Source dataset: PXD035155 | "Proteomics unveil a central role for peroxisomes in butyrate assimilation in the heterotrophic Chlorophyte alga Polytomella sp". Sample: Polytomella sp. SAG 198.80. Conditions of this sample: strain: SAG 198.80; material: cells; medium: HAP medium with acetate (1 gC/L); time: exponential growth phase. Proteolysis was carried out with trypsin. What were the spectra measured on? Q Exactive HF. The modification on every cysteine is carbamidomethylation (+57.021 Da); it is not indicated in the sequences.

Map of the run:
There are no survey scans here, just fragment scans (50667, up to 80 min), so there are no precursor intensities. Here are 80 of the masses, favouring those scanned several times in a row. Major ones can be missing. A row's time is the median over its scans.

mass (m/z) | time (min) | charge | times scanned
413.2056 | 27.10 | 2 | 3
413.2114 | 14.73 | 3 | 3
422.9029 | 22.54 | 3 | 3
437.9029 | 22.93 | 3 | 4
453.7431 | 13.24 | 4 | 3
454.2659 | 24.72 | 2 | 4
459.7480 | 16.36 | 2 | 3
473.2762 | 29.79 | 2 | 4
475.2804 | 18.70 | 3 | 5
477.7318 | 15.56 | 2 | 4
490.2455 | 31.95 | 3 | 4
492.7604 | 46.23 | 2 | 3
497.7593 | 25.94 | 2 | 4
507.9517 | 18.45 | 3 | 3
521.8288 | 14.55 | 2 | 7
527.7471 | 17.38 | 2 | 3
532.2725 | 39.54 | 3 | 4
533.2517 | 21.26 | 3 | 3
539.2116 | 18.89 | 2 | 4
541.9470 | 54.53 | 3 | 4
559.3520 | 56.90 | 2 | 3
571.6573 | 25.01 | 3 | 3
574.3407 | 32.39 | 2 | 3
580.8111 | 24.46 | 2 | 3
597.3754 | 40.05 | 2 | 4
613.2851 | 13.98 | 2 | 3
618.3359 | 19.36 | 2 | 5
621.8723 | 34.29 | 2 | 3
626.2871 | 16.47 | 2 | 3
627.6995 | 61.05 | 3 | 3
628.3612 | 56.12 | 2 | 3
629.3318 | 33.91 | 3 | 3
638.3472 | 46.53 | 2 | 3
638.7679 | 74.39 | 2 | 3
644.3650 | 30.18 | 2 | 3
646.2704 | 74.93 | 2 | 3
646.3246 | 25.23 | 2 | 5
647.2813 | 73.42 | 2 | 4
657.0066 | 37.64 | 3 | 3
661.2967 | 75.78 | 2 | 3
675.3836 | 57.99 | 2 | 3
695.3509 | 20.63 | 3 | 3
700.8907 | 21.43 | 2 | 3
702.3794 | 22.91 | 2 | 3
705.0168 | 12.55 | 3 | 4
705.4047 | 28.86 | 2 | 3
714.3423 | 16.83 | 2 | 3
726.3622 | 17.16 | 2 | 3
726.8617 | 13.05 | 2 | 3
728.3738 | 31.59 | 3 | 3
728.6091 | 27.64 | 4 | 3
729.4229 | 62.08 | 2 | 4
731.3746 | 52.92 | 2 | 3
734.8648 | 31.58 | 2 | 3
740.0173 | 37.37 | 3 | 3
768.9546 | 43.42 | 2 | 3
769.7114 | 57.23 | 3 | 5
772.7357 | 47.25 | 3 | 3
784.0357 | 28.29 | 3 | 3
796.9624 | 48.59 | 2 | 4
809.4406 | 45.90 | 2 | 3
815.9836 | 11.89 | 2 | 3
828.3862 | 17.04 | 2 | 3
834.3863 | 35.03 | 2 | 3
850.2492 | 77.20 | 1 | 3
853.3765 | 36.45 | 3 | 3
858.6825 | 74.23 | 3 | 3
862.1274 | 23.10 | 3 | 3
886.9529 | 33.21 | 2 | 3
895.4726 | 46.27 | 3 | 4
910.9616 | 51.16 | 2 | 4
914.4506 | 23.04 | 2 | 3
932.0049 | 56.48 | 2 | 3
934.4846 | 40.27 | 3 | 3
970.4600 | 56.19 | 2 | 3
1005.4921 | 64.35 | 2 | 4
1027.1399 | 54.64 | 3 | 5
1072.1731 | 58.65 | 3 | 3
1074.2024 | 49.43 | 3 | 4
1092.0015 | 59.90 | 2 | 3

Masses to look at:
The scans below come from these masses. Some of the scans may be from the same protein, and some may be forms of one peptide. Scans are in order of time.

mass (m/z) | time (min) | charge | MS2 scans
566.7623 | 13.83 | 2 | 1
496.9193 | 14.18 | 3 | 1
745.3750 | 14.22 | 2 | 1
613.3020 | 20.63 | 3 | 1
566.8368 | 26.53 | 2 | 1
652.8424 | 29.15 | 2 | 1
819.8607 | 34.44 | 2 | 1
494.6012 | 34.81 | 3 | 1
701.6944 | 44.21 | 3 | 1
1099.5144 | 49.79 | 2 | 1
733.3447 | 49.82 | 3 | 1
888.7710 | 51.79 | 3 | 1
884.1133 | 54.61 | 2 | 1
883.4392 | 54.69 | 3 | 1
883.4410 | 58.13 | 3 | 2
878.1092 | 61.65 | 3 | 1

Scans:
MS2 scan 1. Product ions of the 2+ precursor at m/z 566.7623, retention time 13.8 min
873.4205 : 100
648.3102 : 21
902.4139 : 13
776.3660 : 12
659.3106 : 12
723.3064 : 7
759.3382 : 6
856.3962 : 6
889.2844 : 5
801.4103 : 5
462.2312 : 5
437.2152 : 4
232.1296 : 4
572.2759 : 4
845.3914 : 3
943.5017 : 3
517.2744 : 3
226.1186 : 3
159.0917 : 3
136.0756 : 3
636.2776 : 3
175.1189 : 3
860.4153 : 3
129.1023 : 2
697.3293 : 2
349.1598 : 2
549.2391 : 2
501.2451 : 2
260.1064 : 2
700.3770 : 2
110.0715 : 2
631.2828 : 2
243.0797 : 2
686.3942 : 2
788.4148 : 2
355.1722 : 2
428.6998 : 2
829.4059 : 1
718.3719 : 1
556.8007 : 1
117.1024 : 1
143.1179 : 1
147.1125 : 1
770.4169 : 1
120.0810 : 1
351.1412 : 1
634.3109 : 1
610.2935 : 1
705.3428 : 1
Peak assignments:
y(1): 175.1189
y(4): 462.2312
y(5): 648.3102
y(6): 776.3660
y(7): 873.4205
y(7)++: 437.2152
b(2): 260.1064
y(5)-NH3: 631.2828
y(6)-NH3: 759.3382
y(7)-NH3: 856.3962
y(7)-NH3++: 428.6998
int(PQ): 226.1186
imm W: 159.0917
Putative IDs:
  VCPQWTEGR | 99%
Source protein: Acetyl-coenzyme A synthetase (PPAR00522_LOCUS11893, A0A6U0VSC6, Polytomella parva)

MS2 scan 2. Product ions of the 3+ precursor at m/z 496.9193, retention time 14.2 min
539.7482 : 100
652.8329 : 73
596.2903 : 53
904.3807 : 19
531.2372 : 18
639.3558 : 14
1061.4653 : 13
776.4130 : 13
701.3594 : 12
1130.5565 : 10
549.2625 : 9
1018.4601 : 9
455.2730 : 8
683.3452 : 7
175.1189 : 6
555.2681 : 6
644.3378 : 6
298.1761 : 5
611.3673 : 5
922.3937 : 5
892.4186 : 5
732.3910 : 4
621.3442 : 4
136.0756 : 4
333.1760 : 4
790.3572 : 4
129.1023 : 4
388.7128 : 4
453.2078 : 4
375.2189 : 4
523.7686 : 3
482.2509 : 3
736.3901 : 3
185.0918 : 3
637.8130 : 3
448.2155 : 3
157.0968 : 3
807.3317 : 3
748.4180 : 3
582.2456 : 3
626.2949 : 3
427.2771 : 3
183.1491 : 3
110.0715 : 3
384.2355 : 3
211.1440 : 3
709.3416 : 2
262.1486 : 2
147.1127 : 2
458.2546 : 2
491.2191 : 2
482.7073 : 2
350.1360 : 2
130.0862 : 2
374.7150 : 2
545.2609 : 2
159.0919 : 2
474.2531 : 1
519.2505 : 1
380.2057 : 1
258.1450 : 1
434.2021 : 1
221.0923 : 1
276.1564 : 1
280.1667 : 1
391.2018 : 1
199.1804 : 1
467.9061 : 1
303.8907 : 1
Peak assignments:
y(1): 175.1189
y(3): 453.2078
y(4): 582.2456
y(6)++: 434.2021
y(7)++: 491.2191
y(8)++: 539.7482
y(9)++: 596.2903
y(10)++: 652.8329
y(11)++: 701.3594
y(11)+++: 467.9061
b(2): 185.0918
b(3): 298.1761
y(7)-NH3++: 482.7073
y(8)-NH3: 1061.4653
y(8)-NH3++: 531.2372
b(3)-H2O: 280.1667
a(2): 157.0968
int(PL-CO): 183.1491
int(PL): 211.1440
imm Y: 136.0756
Putative IDs:
  SPLIPNREEYDR | 99%
Source protein: Acetyl-coenzyme A synthetase (PPAR00522_LOCUS11893, A0A6U0VSC6, Polytomella parva)

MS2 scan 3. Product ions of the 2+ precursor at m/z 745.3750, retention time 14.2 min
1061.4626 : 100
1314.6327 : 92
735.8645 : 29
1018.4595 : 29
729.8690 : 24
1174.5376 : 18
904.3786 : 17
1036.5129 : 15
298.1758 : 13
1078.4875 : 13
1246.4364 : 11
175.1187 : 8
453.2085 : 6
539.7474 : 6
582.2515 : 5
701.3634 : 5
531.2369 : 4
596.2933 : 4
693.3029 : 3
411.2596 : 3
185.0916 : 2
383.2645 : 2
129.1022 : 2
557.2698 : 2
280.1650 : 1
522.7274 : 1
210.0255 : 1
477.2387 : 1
Peak assignments:
y(1): 175.1187
y(3): 453.2085
y(4): 582.2515
y(8): 1078.4875
y(8)++: 539.7474
y(9)++: 596.2933
y(11)++: 701.3634
b(2): 185.0916
b(3): 298.1758
b(4): 411.2596
b(11): 1314.6327
y(8)-NH3: 1061.4626
y(8)-NH3++: 531.2369
y(9)-NH3: 1174.5376
b(3)-H2O: 280.1650
a(4): 383.2645
precursor-H2O++: 735.8645
Putative IDs:
  SPLIPNREEYDR isolated at M+1 | 99%
Source protein: Acetyl-coenzyme A synthetase (PPAR00522_LOCUS11893, A0A6U0VSC6, Polytomella parva)

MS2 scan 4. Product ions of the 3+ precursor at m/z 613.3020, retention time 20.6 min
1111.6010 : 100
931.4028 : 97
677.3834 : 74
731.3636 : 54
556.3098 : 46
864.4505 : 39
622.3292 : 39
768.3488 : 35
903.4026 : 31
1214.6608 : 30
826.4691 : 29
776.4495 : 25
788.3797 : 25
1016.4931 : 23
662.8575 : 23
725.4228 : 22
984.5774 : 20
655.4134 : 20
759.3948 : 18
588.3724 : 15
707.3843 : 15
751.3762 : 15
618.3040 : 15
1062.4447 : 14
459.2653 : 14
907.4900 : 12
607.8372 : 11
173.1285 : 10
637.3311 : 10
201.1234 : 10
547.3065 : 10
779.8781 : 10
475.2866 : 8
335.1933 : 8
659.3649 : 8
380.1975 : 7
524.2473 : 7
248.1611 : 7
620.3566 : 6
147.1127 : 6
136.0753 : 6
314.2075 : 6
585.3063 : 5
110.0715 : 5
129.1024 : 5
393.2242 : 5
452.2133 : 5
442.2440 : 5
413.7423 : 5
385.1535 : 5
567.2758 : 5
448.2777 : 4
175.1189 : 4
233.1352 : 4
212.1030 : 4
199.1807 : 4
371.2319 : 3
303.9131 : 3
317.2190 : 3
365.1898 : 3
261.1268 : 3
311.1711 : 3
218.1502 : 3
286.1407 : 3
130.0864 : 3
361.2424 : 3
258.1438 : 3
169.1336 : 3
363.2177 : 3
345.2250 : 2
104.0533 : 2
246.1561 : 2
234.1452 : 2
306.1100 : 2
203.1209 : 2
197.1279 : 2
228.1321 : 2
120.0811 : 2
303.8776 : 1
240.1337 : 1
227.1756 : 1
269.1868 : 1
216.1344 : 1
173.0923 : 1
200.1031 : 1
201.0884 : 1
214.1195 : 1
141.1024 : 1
Peak assignments:
y(1): 147.1127
y(2): 234.1452
y(3): 335.1933
y(4): 448.2777
y(6): 620.3566
y(7): 677.3834
y(8): 776.4495
y(9): 907.4900
b(4): 393.2242
b(8): 768.3488
b(9): 931.4028
b(10): 1062.4447
y(1)-NH3: 130.0864
y(2)-H2O: 216.1344
y(7)-H2O: 659.3649
a(2): 129.1024
int(VGT-H2O): 240.1337
int(VGT): 258.1438
imm M: 104.0533
imm H: 110.0715
imm Y: 136.0753
Putative IDs:
  GVVHCTGGYMVGTALTSK | 99%
Source protein: Acetyl-coenzyme A synthetase (PPAR00522_LOCUS11893, A0A6U0VSC6, Polytomella parva)
Probably mixed in: SLLLAQTEGSGKPAAVVAK, charge 3, m/z 614.02; its peaks: b(2) 201.1234, y(2) 218.1502, b(3) 314.2075, y(3) 317.2190, y(7) 655.4134, y(11) 984.5774

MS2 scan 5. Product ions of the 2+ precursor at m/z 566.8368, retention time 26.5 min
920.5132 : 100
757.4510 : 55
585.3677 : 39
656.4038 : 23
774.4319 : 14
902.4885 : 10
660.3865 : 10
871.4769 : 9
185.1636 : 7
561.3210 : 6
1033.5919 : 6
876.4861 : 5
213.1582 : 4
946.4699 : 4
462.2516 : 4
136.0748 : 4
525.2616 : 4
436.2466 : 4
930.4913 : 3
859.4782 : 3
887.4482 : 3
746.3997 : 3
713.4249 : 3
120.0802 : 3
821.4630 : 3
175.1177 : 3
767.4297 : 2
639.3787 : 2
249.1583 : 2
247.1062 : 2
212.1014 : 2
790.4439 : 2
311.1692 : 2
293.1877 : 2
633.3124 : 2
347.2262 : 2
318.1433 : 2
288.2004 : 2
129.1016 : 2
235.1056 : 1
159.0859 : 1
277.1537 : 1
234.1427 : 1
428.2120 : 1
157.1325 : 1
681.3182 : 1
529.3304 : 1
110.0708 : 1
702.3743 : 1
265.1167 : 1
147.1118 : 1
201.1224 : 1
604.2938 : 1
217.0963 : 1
Peak assignments:
y(1): 175.1177
y(5): 585.3677
y(5)++: 293.1877
y(6): 656.4038
y(7): 757.4510
y(8): 920.5132
y(9): 1033.5919
b(2): 213.1582
b(7): 746.3997
b(8): 859.4782
y(6)-NH3: 639.3787
a(2): 185.1636
int(YT-H2O): 247.1062
int(LY-CO): 249.1583
int(YT): 265.1167
int(LY): 277.1537
imm Y: 136.0748
Putative IDs:
  VLYTAPTLVR | 99%
Source protein: Acetyl-coenzyme A synthetase (PPAR00522_LOCUS11893, A0A6U0VSC6, Polytomella parva)

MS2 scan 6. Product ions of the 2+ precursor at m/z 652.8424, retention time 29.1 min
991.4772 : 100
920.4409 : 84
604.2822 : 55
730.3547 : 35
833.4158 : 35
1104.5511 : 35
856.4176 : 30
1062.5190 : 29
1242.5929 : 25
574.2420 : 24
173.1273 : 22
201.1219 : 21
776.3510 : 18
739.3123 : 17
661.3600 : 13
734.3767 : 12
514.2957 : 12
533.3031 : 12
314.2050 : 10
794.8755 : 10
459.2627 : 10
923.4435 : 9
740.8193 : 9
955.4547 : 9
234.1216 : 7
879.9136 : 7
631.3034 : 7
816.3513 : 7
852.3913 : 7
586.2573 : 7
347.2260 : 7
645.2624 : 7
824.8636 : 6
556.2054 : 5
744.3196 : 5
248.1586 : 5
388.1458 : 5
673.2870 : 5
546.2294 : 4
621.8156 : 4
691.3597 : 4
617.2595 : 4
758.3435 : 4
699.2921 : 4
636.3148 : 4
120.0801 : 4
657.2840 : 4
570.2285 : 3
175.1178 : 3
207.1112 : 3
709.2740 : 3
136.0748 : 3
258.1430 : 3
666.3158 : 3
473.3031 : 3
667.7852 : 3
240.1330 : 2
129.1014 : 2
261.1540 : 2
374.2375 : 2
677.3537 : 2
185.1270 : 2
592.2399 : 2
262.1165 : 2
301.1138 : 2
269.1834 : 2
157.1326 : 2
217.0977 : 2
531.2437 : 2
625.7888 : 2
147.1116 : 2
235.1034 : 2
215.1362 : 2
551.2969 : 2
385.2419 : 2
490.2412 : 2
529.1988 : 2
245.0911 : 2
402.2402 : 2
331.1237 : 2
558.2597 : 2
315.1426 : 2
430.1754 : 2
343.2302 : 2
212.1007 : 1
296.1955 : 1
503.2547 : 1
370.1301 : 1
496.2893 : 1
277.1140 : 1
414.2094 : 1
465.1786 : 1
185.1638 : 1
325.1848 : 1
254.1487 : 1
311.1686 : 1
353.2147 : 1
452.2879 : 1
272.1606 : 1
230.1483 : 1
Peak assignments:
y(1): 147.1116
y(2): 248.1586
y(3): 347.2260
y(4): 533.3031
y(5): 661.3600
y(7): 833.4158
y(8): 920.4409
y(9): 991.4772
y(10): 1104.5511
b(2): 201.1219
b(3): 314.2050
b(4): 385.2419
y(1)-H2O: 129.1014
y(2)-H2O: 230.1483
b(3)-H2O: 296.1955
a(2): 173.1273
int(LA-CO): 157.1326
int(LA): 185.1270
int(LAS-H2O): 254.1487
int(LAS): 272.1606
int(GDQ): 301.1138
int(QW): 315.1426
int(ASGD): 331.1237
int(SGDQ): 388.1458
int(QWV): 414.2094
Putative IDs:
  SLLASGDQWVTK | 99%
Source protein: Acetyl-coenzyme A synthetase (PPAR00522_LOCUS11893, A0A6U0VSC6, Polytomella parva)

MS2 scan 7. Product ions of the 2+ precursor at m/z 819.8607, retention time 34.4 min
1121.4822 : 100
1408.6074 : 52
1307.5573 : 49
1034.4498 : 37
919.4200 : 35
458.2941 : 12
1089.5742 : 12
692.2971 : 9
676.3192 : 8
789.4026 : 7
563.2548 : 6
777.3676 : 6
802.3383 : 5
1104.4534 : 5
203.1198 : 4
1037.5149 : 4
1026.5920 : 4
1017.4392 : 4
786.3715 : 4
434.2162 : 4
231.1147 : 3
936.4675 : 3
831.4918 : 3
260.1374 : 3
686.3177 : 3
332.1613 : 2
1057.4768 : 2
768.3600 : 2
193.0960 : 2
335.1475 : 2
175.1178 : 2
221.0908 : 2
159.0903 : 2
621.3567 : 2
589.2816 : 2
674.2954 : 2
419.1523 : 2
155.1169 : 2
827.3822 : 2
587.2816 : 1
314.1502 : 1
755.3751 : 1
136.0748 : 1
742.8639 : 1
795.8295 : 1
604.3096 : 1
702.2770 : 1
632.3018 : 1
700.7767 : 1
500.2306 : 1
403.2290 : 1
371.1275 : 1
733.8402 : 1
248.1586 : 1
Peak assignments:
y(1): 175.1178
y(2): 335.1475
y(3): 434.2162
y(4): 563.2548
y(5): 692.2971
y(7): 919.4200
y(8): 1034.4498
y(9): 1121.4822
y(10): 1307.5573
y(11): 1408.6074
b(2): 231.1147
b(3): 332.1613
y(6)-H2O: 802.3383
y(9)-NH3: 1104.4534
b(3)-H2O: 314.1502
b(4)-H2O: 500.2306
a(2): 203.1198
imm W: 159.0903
Putative IDs:
  VMTWSDVQEEVCR | 99%
Source protein: Acetyl-coenzyme A synthetase (PPAR00522_LOCUS11893, A0A6U0VSC6, Polytomella parva)

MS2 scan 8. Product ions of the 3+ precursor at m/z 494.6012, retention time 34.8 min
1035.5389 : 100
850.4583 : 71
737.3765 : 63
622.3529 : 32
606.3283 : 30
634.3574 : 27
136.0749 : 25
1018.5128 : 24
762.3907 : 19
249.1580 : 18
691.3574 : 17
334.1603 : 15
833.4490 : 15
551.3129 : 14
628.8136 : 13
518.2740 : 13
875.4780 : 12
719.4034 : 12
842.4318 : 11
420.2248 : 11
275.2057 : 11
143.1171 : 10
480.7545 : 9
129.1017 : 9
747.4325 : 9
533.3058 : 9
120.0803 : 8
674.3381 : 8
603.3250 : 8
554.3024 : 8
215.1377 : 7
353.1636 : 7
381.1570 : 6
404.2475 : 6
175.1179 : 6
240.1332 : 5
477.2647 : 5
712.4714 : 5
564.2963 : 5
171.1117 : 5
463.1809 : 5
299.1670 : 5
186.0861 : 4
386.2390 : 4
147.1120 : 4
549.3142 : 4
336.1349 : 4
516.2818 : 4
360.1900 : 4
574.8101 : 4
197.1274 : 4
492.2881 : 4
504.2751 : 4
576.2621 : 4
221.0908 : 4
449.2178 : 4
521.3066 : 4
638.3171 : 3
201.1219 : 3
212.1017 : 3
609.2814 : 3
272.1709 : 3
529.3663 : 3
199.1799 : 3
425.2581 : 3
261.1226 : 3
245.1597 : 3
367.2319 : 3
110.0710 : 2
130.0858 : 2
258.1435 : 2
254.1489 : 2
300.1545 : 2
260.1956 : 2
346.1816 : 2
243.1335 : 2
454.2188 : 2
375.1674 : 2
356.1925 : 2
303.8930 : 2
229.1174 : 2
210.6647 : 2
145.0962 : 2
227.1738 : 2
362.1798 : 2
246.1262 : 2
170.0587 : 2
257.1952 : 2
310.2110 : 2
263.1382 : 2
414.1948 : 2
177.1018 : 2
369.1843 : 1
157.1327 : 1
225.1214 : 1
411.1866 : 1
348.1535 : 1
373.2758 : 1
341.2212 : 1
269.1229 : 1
Peak assignments: -
Putative IDs: none found

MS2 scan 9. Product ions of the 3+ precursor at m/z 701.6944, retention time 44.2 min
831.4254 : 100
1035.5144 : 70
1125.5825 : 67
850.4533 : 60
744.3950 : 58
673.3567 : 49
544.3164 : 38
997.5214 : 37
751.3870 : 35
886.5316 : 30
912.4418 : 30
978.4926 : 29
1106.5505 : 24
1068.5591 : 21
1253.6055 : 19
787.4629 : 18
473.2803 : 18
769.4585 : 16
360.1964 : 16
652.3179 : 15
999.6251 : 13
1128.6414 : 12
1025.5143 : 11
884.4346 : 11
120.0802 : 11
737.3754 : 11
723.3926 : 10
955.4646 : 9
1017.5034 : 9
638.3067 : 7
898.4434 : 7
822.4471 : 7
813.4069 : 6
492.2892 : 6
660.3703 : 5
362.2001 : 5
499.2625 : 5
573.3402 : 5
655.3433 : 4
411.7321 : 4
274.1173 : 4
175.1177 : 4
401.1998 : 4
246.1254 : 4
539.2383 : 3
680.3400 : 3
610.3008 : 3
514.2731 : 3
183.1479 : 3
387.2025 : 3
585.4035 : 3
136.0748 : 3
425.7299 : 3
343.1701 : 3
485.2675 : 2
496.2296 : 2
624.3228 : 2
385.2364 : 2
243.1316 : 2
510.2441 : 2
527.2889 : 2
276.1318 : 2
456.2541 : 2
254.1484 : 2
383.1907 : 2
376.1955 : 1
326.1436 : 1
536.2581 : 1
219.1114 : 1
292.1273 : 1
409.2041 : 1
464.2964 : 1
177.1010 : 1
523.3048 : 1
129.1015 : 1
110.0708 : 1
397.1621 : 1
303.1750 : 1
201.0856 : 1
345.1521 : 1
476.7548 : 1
Peak assignments:
y(1): 175.1177
y(2): 303.1750
y(3): 360.1964
y(4): 473.2803
y(5): 544.3164
y(6): 673.3567
y(7): 744.3950
y(8): 831.4254
y(9): 978.4926
y(10): 1035.5144
y(11): 1106.5505
b(5): 492.2892
b(6): 652.3179
b(7): 751.3870
b(7)++: 376.1955
b(8): 850.4533
b(8)++: 425.7299
b(9): 997.5214
b(9)++: 499.2625
b(10): 1068.5591
b(11): 1125.5825
b(13)++: 680.3400
y(3)-NH3: 343.1701
y(4)-NH3: 456.2541
y(5)-NH3: 527.2889
y(6)-H2O: 655.3433
y(10)-H2O: 1017.5034
a(5): 464.2964
a(6): 624.3228
a(7): 723.3926
int(AE): 201.0856
int(FA): 219.1114
int(GFS-H2O): 274.1173
int(FAG): 276.1318
int(GFS): 292.1273
int(HCV): 397.1621
int(HCVV): 496.2296
int(LHCV): 510.2441
imm H: 110.0708
imm F: 120.0802
Putative IDs:
  LGALHCVVFAGFSAEALGQR | 99%
Source protein: Acetyl-coenzyme A synthetase (PPAR00522_LOCUS11893, A0A6U0VSC6, Polytomella parva)
Probably mixed in: GTIEIVSDVIVVR, charge 2, m/z 700.41; its peaks: b(4) 401.1998, y(5) 585.4035, y(7) 787.4629, y(8) 886.5316

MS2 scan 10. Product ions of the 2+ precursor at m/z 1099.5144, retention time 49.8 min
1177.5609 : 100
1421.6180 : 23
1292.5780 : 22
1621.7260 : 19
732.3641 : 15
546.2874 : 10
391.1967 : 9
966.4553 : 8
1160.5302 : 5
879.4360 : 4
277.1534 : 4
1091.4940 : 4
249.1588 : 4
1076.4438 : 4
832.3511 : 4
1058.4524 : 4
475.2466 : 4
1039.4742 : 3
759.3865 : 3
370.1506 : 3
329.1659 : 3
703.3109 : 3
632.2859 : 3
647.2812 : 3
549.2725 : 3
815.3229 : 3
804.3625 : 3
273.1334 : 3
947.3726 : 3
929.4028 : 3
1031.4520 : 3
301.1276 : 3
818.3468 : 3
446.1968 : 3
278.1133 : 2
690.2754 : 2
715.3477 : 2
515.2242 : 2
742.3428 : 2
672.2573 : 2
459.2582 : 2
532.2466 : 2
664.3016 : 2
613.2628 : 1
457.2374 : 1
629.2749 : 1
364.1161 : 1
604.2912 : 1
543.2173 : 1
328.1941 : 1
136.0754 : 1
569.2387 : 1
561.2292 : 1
Peak assignments:
y(4): 475.2466
y(5): 546.2874
y(6): 732.3641
y(7): 879.4360
y(8): 966.4553
y(10): 1177.5609
y(11): 1292.5780
y(12): 1421.6180
y(14): 1621.7260
b(2): 277.1534
b(3): 391.1967
b(5): 664.3016
y(3)-H2O: 328.1941
y(4)-H2O: 457.2374
y(6)-NH3: 715.3477
y(9)-NH3++: 532.2466
y(10)-NH3: 1160.5302
b(5)-NH3: 647.2812
b(6)-H2O: 759.3865
a(2): 249.1588
int(NW-CO): 273.1334
int(YN): 278.1133
int(NW): 301.1276
int(PNSF): 446.1968
int(WAEQ): 515.2242
int(PNSFWA): 703.3109
imm Y: 136.0754
Putative IDs:
  LYNWSIEDPNSFWAEQAK | 99%
Source protein: Acetyl-coenzyme A synthetase (PPAR00522_LOCUS11893, A0A6U0VSC6, Polytomella parva)

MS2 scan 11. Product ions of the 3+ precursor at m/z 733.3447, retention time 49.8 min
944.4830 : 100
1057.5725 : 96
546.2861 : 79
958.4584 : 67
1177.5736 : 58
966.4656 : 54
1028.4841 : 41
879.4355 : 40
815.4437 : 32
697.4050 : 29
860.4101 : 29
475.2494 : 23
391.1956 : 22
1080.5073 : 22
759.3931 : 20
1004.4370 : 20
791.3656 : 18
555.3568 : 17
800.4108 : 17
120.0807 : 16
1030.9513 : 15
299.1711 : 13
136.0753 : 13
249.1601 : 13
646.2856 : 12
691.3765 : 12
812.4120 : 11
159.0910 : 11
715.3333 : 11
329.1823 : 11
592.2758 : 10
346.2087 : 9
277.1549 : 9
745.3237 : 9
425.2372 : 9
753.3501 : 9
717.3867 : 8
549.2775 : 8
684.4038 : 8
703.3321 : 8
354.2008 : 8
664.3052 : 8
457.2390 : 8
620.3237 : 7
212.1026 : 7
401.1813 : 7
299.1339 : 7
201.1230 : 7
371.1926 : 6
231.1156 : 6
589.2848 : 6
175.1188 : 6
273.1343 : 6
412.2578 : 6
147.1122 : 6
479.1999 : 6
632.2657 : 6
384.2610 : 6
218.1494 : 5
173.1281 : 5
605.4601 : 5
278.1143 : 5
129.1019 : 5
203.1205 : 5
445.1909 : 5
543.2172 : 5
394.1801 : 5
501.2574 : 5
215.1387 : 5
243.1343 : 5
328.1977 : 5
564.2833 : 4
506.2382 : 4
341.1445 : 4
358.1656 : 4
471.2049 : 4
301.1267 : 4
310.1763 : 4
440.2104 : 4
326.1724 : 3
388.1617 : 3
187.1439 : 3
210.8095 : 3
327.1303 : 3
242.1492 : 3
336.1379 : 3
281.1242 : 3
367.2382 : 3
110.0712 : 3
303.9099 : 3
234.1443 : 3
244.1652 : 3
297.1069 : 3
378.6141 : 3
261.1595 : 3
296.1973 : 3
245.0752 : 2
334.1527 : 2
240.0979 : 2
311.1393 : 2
The same neutral mass as scan 10, in a different charge state and at about the same time. Shared peaks include scan 10's b(2), b(3), b(5), y(4), y(5), y(7) and y(8).
Peak assignments:
y(1): 147.1122
y(2): 218.1494
y(3): 346.2087
y(4): 475.2494
y(5): 546.2861
y(7): 879.4355
y(8): 966.4656
y(9): 1080.5073
y(10)++: 589.2848
b(2): 277.1549
b(3): 391.1956
b(5): 664.3052
y(1)-H2O: 129.1019
y(2)-NH3: 201.1230
y(3)-H2O: 328.1977
y(3)-NH3: 329.1823
y(4)-H2O: 457.2390
y(6)-NH3: 715.3333
b(8)-NH3: 1004.4370
a(2): 249.1601
int(PNS-H2O): 281.1242
int(PNS): 299.1339
int(DPN): 327.1303
int(NWS): 388.1617
int(SIED): 445.1909
imm F: 120.0807
imm Y: 136.0753
imm W: 159.0910
Putative IDs:
  LYNWSIEDPNSFWAEQAK | 99%
Source protein: Acetyl-coenzyme A synthetase (PPAR00522_LOCUS11893, A0A6U0VSC6, Polytomella parva)

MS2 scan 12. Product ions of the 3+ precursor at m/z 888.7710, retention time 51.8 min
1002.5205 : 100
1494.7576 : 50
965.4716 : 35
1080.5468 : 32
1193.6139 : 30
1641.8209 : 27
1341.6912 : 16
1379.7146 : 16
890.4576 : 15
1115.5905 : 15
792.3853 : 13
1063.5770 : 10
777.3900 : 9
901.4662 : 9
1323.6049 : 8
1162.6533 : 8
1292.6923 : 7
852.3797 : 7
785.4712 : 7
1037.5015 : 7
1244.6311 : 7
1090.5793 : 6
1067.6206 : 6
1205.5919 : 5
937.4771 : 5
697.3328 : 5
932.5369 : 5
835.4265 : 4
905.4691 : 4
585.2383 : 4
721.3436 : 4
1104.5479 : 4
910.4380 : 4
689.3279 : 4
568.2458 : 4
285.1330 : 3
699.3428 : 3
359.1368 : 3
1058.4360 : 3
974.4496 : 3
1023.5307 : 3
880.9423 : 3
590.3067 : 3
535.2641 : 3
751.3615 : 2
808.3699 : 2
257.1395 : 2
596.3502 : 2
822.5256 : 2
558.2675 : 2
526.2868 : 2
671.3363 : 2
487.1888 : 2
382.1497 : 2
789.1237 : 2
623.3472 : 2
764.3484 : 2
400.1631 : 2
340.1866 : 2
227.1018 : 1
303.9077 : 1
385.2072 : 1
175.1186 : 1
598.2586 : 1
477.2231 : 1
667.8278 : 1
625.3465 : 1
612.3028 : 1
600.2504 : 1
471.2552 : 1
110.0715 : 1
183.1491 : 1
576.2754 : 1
Peak assignments:
y(1): 175.1186
y(4): 477.2231
y(5): 590.3067
y(6): 721.3436
y(7): 792.3853
y(8): 905.4691
y(9): 1002.5205
y(12): 1341.6912
b(5): 471.2552
b(7): 689.3279
b(9): 965.4716
b(12): 1323.6049
a(9): 937.4771
int(PEL): 340.1866
int(PM[+15.9949]N): 359.1368
Putative IDs:
  KGDAVAM[+15.9949]YLPM[+15.9949]NPELPIAMLACAR | 99%
Source protein: Acetyl-coenzyme A synthetase (PPAR00522_LOCUS11893, A0A6U0VSC6, Polytomella parva)

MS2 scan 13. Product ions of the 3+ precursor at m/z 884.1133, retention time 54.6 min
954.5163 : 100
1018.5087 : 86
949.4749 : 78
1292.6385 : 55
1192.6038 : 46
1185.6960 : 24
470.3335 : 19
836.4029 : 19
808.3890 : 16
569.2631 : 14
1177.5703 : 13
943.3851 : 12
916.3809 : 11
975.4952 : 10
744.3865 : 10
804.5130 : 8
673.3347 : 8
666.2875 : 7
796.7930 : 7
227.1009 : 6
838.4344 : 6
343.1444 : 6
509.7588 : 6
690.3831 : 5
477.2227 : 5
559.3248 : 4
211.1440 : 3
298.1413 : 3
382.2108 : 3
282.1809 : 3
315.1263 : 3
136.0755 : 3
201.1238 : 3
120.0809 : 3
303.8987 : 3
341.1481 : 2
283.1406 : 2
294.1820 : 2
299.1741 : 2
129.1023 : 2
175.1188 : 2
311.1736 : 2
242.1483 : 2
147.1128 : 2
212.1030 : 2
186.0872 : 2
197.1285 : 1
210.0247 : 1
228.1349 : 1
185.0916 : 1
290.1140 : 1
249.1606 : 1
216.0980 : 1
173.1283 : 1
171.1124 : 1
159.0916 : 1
Peak assignments:
y(1): 175.1188
y(4): 477.2227
y(7): 808.3890
y(9): 1018.5087
y(9)++: 509.7588
b(7): 673.3347
b(8): 836.4029
b(9): 949.4749
b(11): 1177.5703
y(9)-CH4SO: 954.5163
b(3)-H2O: 283.1406
int(AVA): 242.1483
int(PIA): 282.1809
int(PMN): 343.1444
imm Y: 136.0755
Putative IDs:
  KGDAVAMYLPMNPELPIAM[+15.9949]LACAR isolated at M+2 | 85%
  anything else | 15%
Source protein: Acetyl-coenzyme A synthetase (PPAR00522_LOCUS11893, A0A6U0VSC6, Polytomella parva)

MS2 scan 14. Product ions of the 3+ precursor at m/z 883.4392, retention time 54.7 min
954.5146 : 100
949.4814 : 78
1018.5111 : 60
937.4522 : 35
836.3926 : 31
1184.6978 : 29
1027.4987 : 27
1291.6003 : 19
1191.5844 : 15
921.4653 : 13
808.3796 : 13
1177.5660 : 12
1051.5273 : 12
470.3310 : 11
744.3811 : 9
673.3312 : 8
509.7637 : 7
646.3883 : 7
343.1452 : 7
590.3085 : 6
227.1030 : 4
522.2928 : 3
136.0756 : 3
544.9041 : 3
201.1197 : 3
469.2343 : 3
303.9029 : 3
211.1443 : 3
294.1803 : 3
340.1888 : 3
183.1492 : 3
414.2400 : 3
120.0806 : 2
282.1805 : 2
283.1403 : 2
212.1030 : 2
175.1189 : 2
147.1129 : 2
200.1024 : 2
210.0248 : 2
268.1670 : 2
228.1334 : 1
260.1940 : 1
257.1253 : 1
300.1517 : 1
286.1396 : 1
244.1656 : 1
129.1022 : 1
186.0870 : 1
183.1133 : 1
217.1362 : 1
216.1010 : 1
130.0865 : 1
Compared with scan 12, the neutral mass is about 16.00 Da lighter. The peaks in common include scan 12's y(1) and y(5). Moved by the same mass: scan 12's b(7) to 673.3312, b(9) to 949.4814.
Peak assignments:
y(1): 175.1189
y(5): 590.3085
y(7): 808.3796
y(8): 921.4653
y(9): 1018.5111
y(9)++: 509.7637
b(7): 673.3312
b(8): 836.3926
b(9): 949.4814
b(11): 1177.5660
b(12): 1291.6003
y(7)-CH4SO: 744.3811
y(9)-CH4SO: 954.5146
b(3)-H2O: 283.1403
int(LP-CO): 183.1492
int(LP): 211.1443
int(NP): 212.1030
int(PE): 227.1030
int(PIA): 282.1805
int(DAV): 286.1396
int(PEL): 340.1888
int(PMN): 343.1452
imm Y: 136.0756
Putative IDs:
  KGDAVAMYLPMNPELPIAM[+15.9949]LACAR | 90%
Source protein: Acetyl-coenzyme A synthetase (PPAR00522_LOCUS11893, A0A6U0VSC6, Polytomella parva)

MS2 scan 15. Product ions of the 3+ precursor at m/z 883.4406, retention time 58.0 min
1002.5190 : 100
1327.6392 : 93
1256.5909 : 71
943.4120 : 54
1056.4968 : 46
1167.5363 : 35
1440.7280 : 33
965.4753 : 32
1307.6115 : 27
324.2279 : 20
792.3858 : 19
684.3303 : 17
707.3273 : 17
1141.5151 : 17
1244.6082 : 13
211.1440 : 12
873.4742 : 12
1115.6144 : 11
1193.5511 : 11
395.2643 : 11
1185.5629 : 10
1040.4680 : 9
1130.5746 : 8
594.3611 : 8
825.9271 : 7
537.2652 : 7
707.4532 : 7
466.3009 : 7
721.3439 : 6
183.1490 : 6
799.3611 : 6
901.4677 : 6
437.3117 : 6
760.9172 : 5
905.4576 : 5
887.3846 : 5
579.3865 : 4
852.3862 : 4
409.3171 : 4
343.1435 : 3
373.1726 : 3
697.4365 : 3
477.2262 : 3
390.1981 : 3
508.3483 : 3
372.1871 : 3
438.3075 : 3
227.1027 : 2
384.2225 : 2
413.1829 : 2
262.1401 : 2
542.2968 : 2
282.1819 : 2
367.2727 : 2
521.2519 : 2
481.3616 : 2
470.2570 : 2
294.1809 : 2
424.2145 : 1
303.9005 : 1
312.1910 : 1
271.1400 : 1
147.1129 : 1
Relative to scan 12, the neutral mass is about 15.99 Da lighter. Recurring here: that scan's b(9), y(4), y(6), y(7), y(8) and y(9). Shifted by that mass: scan 12's b(12) to 1307.6115.
Peak assignments:
y(4): 477.2262
y(6): 721.3439
y(7): 792.3858
y(8): 905.4576
y(9): 1002.5190
y(10): 1115.6144
b(4): 372.1871
b(6): 542.2968
b(8): 852.3862
b(9): 965.4753
b(11): 1193.5511
b(12): 1307.6115
y(20)-NH3++: 1130.5746
int(PIA): 282.1819
int(PMN): 343.1435
int(LPIA): 395.2643
Putative IDs:
  KGDAVAM[+15.9949]YLPMNPELPIAMLACAR | 99%
Source protein: Acetyl-coenzyme A synthetase (PPAR00522_LOCUS11893, A0A6U0VSC6, Polytomella parva)
Probably mixed in: IPLLAAQLGSDFFQDK, charge 2, m/z 881.97; its peaks: y(1) 147.1129, b(2) 211.1440, y(2) 262.1401, b(3) 324.2279, y(3) 390.1981, b(4) 437.3117, b(5) 508.3483, y(4) 537.2652, b(6) 579.3865, y(5) 684.3303, y(6) 799.3611, y(8) 943.4120, y(9) 1056.4968

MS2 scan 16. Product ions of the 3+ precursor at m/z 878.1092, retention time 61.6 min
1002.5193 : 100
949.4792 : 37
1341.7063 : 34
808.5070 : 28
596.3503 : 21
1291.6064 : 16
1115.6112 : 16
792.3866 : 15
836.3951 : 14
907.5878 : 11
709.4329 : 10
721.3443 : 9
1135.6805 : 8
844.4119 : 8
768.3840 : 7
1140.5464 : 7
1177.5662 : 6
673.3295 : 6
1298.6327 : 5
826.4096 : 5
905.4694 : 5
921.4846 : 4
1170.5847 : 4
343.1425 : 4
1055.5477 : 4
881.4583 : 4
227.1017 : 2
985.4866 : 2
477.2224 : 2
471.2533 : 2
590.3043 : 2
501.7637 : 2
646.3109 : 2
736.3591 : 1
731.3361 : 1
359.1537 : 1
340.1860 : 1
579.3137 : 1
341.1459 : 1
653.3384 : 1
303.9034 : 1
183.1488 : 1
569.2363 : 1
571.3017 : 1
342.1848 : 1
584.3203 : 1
Compared with scan 14, this peptide measures about 15.99 Da lighter. Shared peaks include that scan's b(7), b(8), b(9), b(11), b(12) and y(5). Shifted by that mass, divided by the ion's charge: scan 14's y(7) to 792.3866, y(8) to 905.4694, y(9) to 1002.5193, y(9)++ to 501.7637.
Peak assignments:
y(4): 477.2224
y(5): 590.3043
y(6): 721.3443
y(7): 792.3866
y(8): 905.4694
y(9): 1002.5193
y(9)++: 501.7637
y(10): 1115.6112
y(12): 1341.7063
b(5): 471.2533
b(7): 673.3295
b(8): 836.3951
b(9): 949.4792
b(11): 1177.5662
b(12): 1291.6064
b(12)++: 646.3109
y(9)-NH3: 985.4866
a(9): 921.4846
int(PE): 227.1017
int(PEL): 340.1860
int(NPE): 341.1459
int(LPM): 342.1848
int(PMN): 343.1425
int(PMNPE): 569.2363
Putative IDs:
  KGDAVAMYLPMNPELPIAMLACAR | 99%
Source protein: Acetyl-coenzyme A synthetase (PPAR00522_LOCUS11893, A0A6U0VSC6, Polytomella parva)

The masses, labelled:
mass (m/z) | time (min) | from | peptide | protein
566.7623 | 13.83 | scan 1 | VCPQWTEGR | Acetyl-coenzyme A synthetase (A0A6U0VSC6)
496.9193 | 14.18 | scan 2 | SPLIPNREEYDR | Acetyl-coenzyme A synthetase (A0A6U0VSC6)
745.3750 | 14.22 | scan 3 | SPLIPNREEYDR isolated at M+1 | Acetyl-coenzyme A synthetase (A0A6U0VSC6)
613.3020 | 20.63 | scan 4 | GVVHCTGGYMVGTALTSK | Acetyl-coenzyme A synthetase (A0A6U0VSC6)
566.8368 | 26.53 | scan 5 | VLYTAPTLVR | Acetyl-coenzyme A synthetase (A0A6U0VSC6)
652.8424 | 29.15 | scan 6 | SLLASGDQWVTK | Acetyl-coenzyme A synthetase (A0A6U0VSC6)
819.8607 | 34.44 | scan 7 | VMTWSDVQEEVCR | Acetyl-coenzyme A synthetase (A0A6U0VSC6)
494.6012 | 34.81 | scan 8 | unlabelled | -
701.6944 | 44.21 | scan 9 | LGALHCVVFAGFSAEALGQR | Acetyl-coenzyme A synthetase (A0A6U0VSC6)
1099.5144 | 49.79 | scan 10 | LYNWSIEDPNSFWAEQAK | Acetyl-coenzyme A synthetase (A0A6U0VSC6)
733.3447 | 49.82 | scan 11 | LYNWSIEDPNSFWAEQAK | Acetyl-coenzyme A synthetase (A0A6U0VSC6)
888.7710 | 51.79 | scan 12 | KGDAVAM[+15.9949]YLPM[+15.9949]NPELPIAMLACAR | Acetyl-coenzyme A synthetase (A0A6U0VSC6)
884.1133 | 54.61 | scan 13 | KGDAVAMYLPMNPELPIAM[+15.9949]LACAR isolated at M+2 | Acetyl-coenzyme A synthetase (A0A6U0VSC6)
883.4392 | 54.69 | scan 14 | KGDAVAMYLPMNPELPIAM[+15.9949]LACAR | Acetyl-coenzyme A synthetase (A0A6U0VSC6)
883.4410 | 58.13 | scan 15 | KGDAVAM[+15.9949]YLPMNPELPIAMLACAR | Acetyl-coenzyme A synthetase (A0A6U0VSC6)
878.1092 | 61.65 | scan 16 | KGDAVAMYLPMNPELPIAMLACAR | Acetyl-coenzyme A synthetase (A0A6U0VSC6)

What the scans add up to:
- Scans 1, 2, 3, 4, 5, 6, 7, 9, 10, 11, 12, 13, 14, 15 and 16: 9 peptides of Acetyl-coenzyme A synthetase (PPAR00522_LOCUS11893, A0A6U0VSC6, Polytomella parva). These scans cover residues 26-55, 122-134, 146-189, 245-253, 293-310 and 373-394 of its 669 residues.